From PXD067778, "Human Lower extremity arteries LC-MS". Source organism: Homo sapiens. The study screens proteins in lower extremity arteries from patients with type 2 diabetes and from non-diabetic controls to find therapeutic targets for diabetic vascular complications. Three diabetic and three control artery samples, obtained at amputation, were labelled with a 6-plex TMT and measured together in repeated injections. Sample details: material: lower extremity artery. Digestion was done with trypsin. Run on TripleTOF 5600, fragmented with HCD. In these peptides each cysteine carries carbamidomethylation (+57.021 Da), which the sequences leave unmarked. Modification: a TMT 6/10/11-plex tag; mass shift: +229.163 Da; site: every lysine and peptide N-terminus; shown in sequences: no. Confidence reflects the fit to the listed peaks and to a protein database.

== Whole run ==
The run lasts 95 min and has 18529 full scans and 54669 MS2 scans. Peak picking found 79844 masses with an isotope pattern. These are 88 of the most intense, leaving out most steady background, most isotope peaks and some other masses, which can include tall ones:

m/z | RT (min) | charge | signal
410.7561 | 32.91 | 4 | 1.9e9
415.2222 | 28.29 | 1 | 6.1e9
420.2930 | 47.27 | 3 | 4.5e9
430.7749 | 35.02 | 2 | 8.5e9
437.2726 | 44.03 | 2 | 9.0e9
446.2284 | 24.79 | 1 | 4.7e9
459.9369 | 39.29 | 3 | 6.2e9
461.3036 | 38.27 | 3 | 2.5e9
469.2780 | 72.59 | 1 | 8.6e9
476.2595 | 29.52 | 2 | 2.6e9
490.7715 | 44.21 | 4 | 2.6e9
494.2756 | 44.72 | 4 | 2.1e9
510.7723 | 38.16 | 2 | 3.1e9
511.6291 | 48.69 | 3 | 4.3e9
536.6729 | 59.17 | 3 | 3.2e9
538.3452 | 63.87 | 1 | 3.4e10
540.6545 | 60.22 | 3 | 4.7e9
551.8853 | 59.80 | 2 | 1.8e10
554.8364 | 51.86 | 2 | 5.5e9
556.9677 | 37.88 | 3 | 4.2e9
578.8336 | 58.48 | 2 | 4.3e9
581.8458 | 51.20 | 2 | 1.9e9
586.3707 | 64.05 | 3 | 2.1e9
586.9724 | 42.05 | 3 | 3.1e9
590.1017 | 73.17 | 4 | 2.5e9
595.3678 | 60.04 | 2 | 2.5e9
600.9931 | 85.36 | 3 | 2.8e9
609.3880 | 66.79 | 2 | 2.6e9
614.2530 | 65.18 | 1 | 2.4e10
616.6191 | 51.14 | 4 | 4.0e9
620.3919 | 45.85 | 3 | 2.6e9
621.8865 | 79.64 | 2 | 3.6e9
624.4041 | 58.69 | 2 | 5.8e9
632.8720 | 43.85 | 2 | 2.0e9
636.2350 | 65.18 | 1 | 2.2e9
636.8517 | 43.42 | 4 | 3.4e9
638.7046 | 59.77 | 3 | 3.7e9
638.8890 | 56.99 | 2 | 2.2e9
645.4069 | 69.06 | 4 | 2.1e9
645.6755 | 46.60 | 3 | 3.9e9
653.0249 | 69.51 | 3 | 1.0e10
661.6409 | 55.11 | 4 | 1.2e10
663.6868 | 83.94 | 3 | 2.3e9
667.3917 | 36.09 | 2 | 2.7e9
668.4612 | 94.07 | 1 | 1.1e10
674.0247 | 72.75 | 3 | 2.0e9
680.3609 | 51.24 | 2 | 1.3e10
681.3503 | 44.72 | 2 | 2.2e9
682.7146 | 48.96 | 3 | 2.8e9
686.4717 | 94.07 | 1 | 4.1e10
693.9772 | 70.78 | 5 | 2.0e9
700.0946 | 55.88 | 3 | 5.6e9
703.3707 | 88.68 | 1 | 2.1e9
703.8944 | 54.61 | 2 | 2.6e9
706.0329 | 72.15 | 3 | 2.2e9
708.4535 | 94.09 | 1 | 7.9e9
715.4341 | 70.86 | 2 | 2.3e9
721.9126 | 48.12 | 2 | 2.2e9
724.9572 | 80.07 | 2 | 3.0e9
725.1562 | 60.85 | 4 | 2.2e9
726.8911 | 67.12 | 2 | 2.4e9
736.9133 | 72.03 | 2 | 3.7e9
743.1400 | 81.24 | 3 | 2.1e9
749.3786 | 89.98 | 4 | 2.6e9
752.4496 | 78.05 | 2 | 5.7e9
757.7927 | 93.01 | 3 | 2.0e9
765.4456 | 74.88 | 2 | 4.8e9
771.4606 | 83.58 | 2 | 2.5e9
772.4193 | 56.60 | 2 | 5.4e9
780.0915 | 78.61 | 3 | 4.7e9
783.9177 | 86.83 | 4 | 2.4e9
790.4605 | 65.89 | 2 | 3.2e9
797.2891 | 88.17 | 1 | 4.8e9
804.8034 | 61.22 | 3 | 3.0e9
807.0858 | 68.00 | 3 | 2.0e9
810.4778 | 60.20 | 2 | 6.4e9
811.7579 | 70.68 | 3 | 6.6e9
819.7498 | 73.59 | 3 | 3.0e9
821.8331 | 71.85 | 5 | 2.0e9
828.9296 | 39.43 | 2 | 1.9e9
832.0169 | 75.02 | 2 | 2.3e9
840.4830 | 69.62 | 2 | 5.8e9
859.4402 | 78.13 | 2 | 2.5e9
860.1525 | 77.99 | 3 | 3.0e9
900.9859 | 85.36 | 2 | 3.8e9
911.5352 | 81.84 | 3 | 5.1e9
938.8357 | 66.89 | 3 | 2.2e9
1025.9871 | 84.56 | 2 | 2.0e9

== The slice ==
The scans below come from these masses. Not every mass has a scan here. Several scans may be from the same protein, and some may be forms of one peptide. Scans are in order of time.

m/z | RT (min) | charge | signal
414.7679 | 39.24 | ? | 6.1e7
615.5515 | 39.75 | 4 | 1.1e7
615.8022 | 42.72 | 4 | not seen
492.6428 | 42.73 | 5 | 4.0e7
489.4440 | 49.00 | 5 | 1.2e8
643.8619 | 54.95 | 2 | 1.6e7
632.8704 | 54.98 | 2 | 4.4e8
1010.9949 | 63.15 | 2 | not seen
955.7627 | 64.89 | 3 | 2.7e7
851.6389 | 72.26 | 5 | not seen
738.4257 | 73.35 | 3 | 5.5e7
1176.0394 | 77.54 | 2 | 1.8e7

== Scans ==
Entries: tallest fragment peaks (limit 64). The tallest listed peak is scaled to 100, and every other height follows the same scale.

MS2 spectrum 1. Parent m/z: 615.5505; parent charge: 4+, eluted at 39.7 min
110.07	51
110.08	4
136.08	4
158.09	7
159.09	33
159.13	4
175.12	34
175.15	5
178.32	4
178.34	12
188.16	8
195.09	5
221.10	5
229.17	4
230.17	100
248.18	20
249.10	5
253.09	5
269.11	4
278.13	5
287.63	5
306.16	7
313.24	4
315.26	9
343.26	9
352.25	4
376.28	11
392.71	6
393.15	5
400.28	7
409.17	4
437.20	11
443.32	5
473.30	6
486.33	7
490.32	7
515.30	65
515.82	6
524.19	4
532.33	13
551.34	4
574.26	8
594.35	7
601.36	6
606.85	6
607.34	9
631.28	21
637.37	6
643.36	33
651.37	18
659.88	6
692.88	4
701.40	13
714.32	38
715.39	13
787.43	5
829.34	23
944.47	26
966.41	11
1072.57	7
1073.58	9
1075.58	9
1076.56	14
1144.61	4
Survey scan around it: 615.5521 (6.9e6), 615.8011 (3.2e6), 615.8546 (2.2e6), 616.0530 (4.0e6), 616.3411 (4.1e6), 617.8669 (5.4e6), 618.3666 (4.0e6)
Peak labels: 175.12 y1 +R; 306.16 y2 +M; 437.20 y3 +M; 574.26 y4 +H; 287.63 y4++; 631.28 y5 +G; 343.26 b1 +I; 400.28 b2 +G; 515.30 b3 +D; 643.36 b4 +Q; 944.47 b6 +WD; 651.37 b7++ +K; 715.39 b8++ +Q; 158.09 y1-NH3; 714.32 y6-CH4SO; 829.34 y7-CH4SO; 966.41 y8-CH4SO; 315.26 a1; 195.09 int GH; 253.09 int HD; 269.11 int HM; 473.30 int DK; 486.33 int KQ; 787.43 int QWDK; 110.07 Imm-H; 159.09 Imm-W; 230.17 intact tag
Candidates, best first:
1) IGDQWDKQHDM(+15.99)GHMMR (prob. 0.99)
Source protein: Fibronectin (FN1, P02751)

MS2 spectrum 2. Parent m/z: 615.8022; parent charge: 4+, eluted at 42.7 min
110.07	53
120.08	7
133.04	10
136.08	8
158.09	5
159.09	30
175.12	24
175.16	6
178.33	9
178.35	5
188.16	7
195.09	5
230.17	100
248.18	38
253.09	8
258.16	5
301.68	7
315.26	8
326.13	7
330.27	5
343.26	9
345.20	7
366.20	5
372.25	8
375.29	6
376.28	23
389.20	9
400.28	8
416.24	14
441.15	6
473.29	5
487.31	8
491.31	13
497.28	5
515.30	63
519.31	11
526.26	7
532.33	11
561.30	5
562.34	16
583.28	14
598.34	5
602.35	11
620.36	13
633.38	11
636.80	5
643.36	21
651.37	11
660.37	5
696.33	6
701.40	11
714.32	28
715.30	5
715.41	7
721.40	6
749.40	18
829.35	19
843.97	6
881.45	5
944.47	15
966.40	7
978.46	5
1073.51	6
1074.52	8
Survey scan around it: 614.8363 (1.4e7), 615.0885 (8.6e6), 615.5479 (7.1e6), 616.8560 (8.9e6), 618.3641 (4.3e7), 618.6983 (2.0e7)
Peak labels: 175.12 y1 +R; 343.26 b1 +I; 400.28 b2 +G; 515.30 b3 +D; 643.36 b4 +Q; 944.47 b6 +WD; 651.37 b7++ +K; 561.30 b10+++ +QHD; 158.09 y1-NH3; 714.32 y6-CH4SO; 829.35 y7-CH4SO; 966.40 y8-CH4SO; 315.26 a1; 487.31 a3; 326.13 int GHM; 110.07 Imm-H; 159.09 Imm-W; 230.17 intact tag
Candidates, best first:
1) IGDQWDKQHDM(+15.99)GHMMR via the M+1 peak (prob. 0.40)
2) IGDQWDKQHDMGHMM(+15.99)R via the M+1 peak (prob. 0.30)
3) IGDQWDKQHDMGHM(+15.99)MR via the M+1 peak (prob. 0.25)
Source protein: Fibronectin (FN1, P02751)

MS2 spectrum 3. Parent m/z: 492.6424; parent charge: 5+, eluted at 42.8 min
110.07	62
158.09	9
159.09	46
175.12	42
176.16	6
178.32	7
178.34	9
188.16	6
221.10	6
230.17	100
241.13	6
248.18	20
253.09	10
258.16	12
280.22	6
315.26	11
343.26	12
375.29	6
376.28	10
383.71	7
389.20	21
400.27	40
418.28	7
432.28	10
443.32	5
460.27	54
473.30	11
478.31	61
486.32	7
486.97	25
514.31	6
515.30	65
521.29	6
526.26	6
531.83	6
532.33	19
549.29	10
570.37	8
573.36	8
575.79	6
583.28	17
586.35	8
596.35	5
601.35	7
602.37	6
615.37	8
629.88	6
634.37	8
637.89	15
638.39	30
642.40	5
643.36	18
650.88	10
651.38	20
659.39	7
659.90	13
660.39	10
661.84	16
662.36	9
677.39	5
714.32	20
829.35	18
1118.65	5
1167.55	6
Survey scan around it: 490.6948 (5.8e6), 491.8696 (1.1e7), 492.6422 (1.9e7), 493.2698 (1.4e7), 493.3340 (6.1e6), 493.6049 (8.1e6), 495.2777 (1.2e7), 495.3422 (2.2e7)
Peak labels: 175.12 y1 +R; 343.26 b1 +I; 400.27 b2 +G; 515.30 b3 +D; 643.36 b4 +Q; 158.09 y1-NH3; 714.32 y6-CH4SO; 829.35 y7-CH4SO; 315.26 a1; 615.37 a4; 601.35 int DKQ; 110.07 Imm-H; 159.09 Imm-W; 230.17 intact tag
Candidates, best first:
1) IGDQWDKQHDM(+15.99)GHMMR (prob. 0.50)
2) IGDQWDKQHDMGHM(+15.99)MR (prob. 0.20)
3) IGDQWDKQHDMGHMM(+15.99)R (prob. 0.20)
Source protein: Fibronectin (FN1, P02751)

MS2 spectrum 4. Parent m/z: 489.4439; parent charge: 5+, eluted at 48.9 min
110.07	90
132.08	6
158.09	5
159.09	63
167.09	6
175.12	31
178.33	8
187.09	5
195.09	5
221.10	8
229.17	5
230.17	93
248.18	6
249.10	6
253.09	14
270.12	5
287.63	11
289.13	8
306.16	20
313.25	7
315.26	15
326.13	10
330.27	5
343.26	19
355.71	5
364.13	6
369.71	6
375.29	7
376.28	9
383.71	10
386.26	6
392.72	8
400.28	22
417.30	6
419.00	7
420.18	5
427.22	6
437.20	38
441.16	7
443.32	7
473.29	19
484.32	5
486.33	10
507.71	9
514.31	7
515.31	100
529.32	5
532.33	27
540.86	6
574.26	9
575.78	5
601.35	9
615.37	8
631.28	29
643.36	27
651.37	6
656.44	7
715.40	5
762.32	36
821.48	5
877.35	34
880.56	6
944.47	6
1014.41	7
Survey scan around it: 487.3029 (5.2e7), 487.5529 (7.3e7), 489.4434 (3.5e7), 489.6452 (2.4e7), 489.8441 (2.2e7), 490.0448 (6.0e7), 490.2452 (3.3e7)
Against scan 1, the neutral mass is about 15.99 Da lighter. Shared peaks include scan 1's b7++, b8++, y1, y2, y3, y4, y4++ and y5.
Peak labels: 175.12 y1 +R; 306.16 y2 +M; 437.20 y3 +M; 574.26 y4 +H; 287.63 y4++; 631.28 y5 +G; 762.32 y6 +M; 877.35 y7 +D; 1014.41 y8 +H; 507.71 y8++; 343.26 b1 +I; 400.28 b2 +G; 515.31 b3 +D; 643.36 b4 +Q; 944.47 b6 +WD; 651.37 b7++ +K; 715.40 b8++ +Q; 158.09 y1-NH3; 289.13 y2-NH3; 420.18 y3-NH3; 315.26 a1; 615.37 a4; 167.09 int GH-CO; 195.09 int GH; 253.09 int HD; 326.13 int MGH; 441.16 int HDMG; 473.29 int DK; 486.33 int KQ; 601.35 int DKQ; 110.07 Imm-H; 159.09 Imm-W; 230.17 intact tag
Candidates, best first:
1) IGDQWDKQHDMGHMMR (prob. 0.99)
Source protein: Fibronectin (FN1, P02751)

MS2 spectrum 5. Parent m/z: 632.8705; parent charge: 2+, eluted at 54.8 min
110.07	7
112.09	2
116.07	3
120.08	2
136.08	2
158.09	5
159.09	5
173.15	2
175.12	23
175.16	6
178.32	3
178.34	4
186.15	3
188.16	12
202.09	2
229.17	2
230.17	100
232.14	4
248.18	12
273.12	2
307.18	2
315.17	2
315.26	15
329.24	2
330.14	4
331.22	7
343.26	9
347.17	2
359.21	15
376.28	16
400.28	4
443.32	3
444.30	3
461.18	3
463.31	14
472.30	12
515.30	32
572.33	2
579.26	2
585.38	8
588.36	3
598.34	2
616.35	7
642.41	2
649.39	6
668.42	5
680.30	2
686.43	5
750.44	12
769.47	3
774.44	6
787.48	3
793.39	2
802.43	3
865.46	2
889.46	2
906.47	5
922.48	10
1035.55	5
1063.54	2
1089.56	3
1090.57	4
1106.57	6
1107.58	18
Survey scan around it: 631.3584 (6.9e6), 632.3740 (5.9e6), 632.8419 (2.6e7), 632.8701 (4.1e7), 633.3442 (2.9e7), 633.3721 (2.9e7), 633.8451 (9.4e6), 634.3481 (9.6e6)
Peak labels: 376.28 y1 +K; 463.31 y2 +S; 649.39 y3 +W; 750.44 y4 +T; 865.46 y5 +D; 922.48 y6 +G; 343.26 b1 +I; 400.28 b2 +G; 515.30 b3 +D; 616.35 b4 +T; 802.43 b5 +W; 889.46 b6 +S; 598.34 b4-H2O; 315.26 a1; 588.36 a4; 774.44 a5; 159.09 Imm-W; 230.17 intact tag
Candidates, best first:
1) IGDTWSK (prob. 0.99)
Source protein: Fibronectin (FN1, P02751)
Further peaks fit a co-eluting peptide: ELLTTMGDR/2 at m/z 632.84, with 175.12 y1; 347.17 y3; 472.30 b2; 579.26 y5; 585.38 b3; 680.30 y6; 686.43 b4; 787.48 b5; 793.39 y7; 906.47 y8; 1090.57 b8

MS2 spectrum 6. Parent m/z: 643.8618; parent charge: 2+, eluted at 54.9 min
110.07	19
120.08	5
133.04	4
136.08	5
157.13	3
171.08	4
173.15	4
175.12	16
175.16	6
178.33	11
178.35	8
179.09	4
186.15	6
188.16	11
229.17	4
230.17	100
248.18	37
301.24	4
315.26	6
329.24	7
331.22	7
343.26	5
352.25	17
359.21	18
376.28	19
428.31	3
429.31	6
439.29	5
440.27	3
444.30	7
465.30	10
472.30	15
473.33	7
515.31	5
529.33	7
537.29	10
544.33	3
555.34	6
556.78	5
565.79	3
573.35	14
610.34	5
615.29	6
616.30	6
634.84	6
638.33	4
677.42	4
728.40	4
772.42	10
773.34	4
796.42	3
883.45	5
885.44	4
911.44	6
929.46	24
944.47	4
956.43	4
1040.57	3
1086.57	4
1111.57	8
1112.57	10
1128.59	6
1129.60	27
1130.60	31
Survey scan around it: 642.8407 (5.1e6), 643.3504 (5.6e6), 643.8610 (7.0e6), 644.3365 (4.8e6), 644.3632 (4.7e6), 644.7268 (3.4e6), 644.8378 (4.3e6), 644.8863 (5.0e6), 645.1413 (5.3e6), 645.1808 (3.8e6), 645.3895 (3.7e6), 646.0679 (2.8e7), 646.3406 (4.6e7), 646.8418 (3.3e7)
Peak labels: 376.28 y1 +K; 944.47 y6; 343.26 b1 +I; 537.29 b3 +GD(+21.98); 638.33 b4 +T; 911.44 b6 +WS; 315.26 a1; 610.34 a4; 230.17 intact tag
Candidates, best first:
1) IGDTWSK with a sodium ion in place of a proton (+21.982 Da) (unlocalised) (prob. 0.35)
Source protein: Fibronectin (FN1, P02751), if the peptide is right

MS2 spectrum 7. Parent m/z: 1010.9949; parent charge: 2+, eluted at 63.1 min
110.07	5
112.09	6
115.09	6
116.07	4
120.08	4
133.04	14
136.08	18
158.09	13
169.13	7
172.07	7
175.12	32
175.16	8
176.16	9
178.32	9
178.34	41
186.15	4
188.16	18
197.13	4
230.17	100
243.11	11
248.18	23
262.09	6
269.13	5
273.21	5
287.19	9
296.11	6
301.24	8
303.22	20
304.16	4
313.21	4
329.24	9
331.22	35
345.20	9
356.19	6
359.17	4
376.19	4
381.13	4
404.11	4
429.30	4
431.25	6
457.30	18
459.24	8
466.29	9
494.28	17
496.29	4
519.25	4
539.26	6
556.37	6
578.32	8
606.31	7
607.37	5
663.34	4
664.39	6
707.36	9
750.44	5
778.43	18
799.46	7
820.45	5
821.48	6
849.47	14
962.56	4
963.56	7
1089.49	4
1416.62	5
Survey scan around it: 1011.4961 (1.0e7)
Peak labels: 175.12 y1 +R; 376.19 y4 +GGS; 539.26 y5 +Y; 331.22 b1 +T; 494.28 b2 +Y; 607.37 b3 +L; 664.39 b4 +G; 778.43 b5 +N; 849.47 b6 +A; 962.56 b7 +L; 158.09 y1-NH3; 359.17 y4-NH3; 303.22 a1; 466.29 a2; 821.48 a6; 243.11 int GNA; 356.19 int LGNA; 381.13 int CYG; 112.09 Imm-R-NH3; 133.04 Imm-C(cam); 136.08 Imm-Y; 230.17 intact tag
Candidates, best first:
1) TYLGNALVCTCYGGSR (prob. 0.99)
Source protein: Fibronectin (FN1, P02751)

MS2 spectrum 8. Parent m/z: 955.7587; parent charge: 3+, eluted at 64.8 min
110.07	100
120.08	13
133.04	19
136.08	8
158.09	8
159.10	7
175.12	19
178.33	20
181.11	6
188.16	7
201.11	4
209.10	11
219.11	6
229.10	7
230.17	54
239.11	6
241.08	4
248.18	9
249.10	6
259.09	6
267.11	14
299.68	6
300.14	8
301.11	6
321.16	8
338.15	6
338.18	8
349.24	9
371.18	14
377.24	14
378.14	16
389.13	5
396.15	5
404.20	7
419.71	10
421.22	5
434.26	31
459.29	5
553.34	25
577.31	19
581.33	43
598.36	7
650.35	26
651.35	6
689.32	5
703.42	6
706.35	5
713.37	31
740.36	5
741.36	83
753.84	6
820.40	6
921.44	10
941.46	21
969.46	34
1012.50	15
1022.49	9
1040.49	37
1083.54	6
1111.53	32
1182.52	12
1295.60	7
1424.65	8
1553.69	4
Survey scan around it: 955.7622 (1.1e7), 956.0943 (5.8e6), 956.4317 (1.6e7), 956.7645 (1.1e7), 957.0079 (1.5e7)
Peak labels: 175.12 y1 +R; 338.18 y2 +Y; 321.16 y5++ +GVM(+15.99); 377.24 b1 +F; 434.26 b2 +G; 581.33 b3 +F; 741.36 b4 +C; 969.46 b6 +PM; 1040.49 b7 +A; 1111.53 b8 +A; 689.32 b10++ +HE; 753.84 b11++ +E; 158.09 y1-NH3; 421.22 y3-CH4SO; 577.31 y5-CH4SO; 706.35 y6-CH4SO; 921.44 y8-CH4SO; 1022.49 y9-CH4SO; 1424.65 y12-CH4SO; 1553.69 y13-CH4SO; 820.40 b5-H2O; 1182.52 b19-NH3++; 349.24 a1; 553.34 a3; 713.37 a4; 941.46 a6; 1012.50 a7; 1083.54 a8; 181.11 int AH-CO; 201.11 int PM-CO; 209.10 int AH; 229.10 int PM; 239.11 int HE-CO; 241.08 int EE-H2O; 249.10 int HE-H2O; 259.09 int EE; 267.11 int HE; 300.14 int PMA; 301.11 int NEG; 338.15 int AHE; 378.14 int HEE-H2O; 389.13 int CPM; 396.15 int HEE; 110.07 Imm-H; 120.08 Imm-F; 133.04 Imm-C(cam); 136.08 Imm-Y; 230.17 intact tag
Candidates, best first:
1) FGFCPMAAHEEICTTNEGVM(+15.99)YR (prob. 0.99)
Source protein: Fibronectin (FN1, P02751)

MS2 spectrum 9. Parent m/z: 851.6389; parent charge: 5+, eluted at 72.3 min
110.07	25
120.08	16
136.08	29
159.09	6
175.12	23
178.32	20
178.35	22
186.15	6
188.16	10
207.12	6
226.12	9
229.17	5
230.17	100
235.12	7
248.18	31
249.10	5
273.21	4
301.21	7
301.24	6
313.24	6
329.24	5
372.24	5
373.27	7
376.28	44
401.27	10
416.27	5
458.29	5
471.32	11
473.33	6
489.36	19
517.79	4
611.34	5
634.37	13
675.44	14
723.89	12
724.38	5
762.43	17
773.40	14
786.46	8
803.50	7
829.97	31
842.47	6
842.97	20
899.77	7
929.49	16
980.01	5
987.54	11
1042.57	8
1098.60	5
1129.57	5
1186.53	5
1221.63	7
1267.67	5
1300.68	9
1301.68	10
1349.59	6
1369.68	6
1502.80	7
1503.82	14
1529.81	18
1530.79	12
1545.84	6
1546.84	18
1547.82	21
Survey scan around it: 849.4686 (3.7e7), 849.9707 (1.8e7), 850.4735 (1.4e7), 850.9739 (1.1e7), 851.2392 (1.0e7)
Peak labels: 376.28 y1 +K; 489.36 y2 +L; 675.44 y3 +W; 803.50 y4 +Q; 301.21 b1 +A; 372.24 b2 +A; 471.32 b3 +V; 634.37 b4 +Y; 762.43 b5 +Q; 987.54 b7 +PQ; 611.34 b9++ +PH; 723.89 b11++ +PQ; 786.46 y4-NH3; 842.47 b6-NH3; 1300.68 b10-H2O; 1301.68 b10-NH3; 273.21 a1; 110.07 Imm-H; 136.08 Imm-Y; 159.09 Imm-W; 230.17 intact tag
Candidates, best first:
1) AAVYQPQPHPQPPPYGHCVTDSGVVYSVGMQWLK via the M+2 peak (prob. 0.85)
Source protein: Fibronectin (FN1, P02751)

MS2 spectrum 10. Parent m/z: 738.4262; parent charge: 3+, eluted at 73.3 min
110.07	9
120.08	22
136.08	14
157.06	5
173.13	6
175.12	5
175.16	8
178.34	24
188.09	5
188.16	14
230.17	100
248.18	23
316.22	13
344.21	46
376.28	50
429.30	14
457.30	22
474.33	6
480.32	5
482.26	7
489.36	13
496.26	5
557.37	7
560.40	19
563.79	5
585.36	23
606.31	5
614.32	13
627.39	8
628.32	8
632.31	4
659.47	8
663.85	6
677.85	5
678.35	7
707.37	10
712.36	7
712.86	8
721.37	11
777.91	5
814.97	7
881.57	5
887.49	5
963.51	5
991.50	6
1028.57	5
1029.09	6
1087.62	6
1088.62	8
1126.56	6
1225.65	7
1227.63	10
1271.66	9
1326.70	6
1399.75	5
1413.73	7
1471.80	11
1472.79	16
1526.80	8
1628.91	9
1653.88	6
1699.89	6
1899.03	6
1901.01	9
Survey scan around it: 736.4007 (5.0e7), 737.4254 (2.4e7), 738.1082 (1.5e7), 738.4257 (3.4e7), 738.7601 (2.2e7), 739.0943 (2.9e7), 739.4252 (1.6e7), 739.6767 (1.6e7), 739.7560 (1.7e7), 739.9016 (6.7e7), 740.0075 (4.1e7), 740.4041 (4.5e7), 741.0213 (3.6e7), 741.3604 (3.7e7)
Peak labels: 376.28 y1 +K; 489.36 y2 +I; 560.40 y3 +A; 659.47 y4 +V; 1628.91 y13; 814.97 y13++; 344.21 b1 +N; 457.30 b2 +L; 585.36 b3 +Q; 991.50 b7; 1653.88 b13; 316.22 a1; 429.30 a2; 557.37 a3; 963.51 a7; 136.08 Imm-Y; 230.17 intact tag
Candidates, best first:
1) NLQPASEYTVSLVAIK, carrying a sodium ion in place of a proton (+21.982 Da) at an undetermined site (prob. 0.90)
Source protein: Fibronectin (FN1, P02751)

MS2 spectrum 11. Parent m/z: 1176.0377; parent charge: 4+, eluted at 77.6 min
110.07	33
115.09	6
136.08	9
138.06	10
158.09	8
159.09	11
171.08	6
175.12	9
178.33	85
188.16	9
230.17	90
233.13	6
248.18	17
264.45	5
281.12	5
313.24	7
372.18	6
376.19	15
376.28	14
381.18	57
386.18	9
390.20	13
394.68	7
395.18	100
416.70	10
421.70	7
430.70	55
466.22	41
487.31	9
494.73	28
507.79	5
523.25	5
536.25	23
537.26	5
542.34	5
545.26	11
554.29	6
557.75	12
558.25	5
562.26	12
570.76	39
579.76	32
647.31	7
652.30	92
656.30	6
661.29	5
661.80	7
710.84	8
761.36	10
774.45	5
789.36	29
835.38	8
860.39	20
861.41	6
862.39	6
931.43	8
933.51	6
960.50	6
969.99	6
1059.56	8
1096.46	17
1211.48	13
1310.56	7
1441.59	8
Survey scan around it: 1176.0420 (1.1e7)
Peak labels: 175.12 y1 +R; 376.19 y4 +GSG; 562.26 y6 +GE; 835.38 y8 +CL; 1096.46 y10 +CT; 1211.48 y11 +D; 1310.56 y12 +V; 1441.59 y13 +M; 390.20 b1 +C; 652.30 b3 +FD; 789.36 b4 +H; 395.18 b4++; 860.39 b5 +A; 430.70 b5++; 931.43 b6 +A; 466.22 b6++; 494.73 b7++ +G; 545.26 b8++ +T; 158.09 y1-NH3; 386.18 b4-H2O++; 421.70 b5-H2O++; 536.25 b8-H2O++; 579.76 b9-H2O++; 661.29 b10-H2O++; 761.36 a4; 487.31 int EK; 110.07 Imm-H; 136.08 Imm-Y; 159.09 Imm-W; 230.17 intact tag; 661.80 b10-H2O++ iso1
Candidates, best first:
1) CFDHAAGTSYVVGETWEKPYQGWMMVDCTCLGEGSGR via the M+1 peak (prob. 0.90)
Source protein: Fibronectin (FN1, P02751)

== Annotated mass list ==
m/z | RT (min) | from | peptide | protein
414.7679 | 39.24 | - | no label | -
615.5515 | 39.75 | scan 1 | IGDQWDKQHDM(+15.99)GHMMR | FN1
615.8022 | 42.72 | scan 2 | IGDQWDKQHDM(+15.99)GHMMR via the M+1 peak (site uncertain) | FN1
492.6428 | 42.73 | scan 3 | IGDQWDKQHDM(+15.99)GHMMR (site uncertain) | FN1
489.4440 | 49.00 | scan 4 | IGDQWDKQHDMGHMMR | FN1
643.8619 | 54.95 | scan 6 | IGDTWSK with a sodium ion in place of a proton (+21.982 Da); the site is not settled (only a guess) | FN1, if the peptide is right
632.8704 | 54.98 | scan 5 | IGDTWSK | FN1
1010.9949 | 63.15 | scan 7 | TYLGNALVCTCYGGSR | FN1
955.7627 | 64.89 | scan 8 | FGFCPMAAHEEICTTNEGVM(+15.99)YR | FN1
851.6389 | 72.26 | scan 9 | AAVYQPQPHPQPPPYGHCVTDSGVVYSVGMQWLK via the M+2 peak | FN1
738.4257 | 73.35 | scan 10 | NLQPASEYTVSLVAIK plus a sodium ion in place of a proton (+21.982 Da), site not determined | FN1
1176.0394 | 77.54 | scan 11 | CFDHAAGTSYVVGETWEKPYQGWMMVDCTCLGEGSGR via the M+1 peak | FN1

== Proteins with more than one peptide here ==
- Scans 1, 2, 3, 4, 5, 7, 8, 9, 10 and 11: 7 peptides of Fibronectin (FN1, P02751). These scans cover residues 68-83, 186-222, 242-248, 291-324, 458-495 and 1055-1070 of its 2477 residues. Scan 6 may belong here too.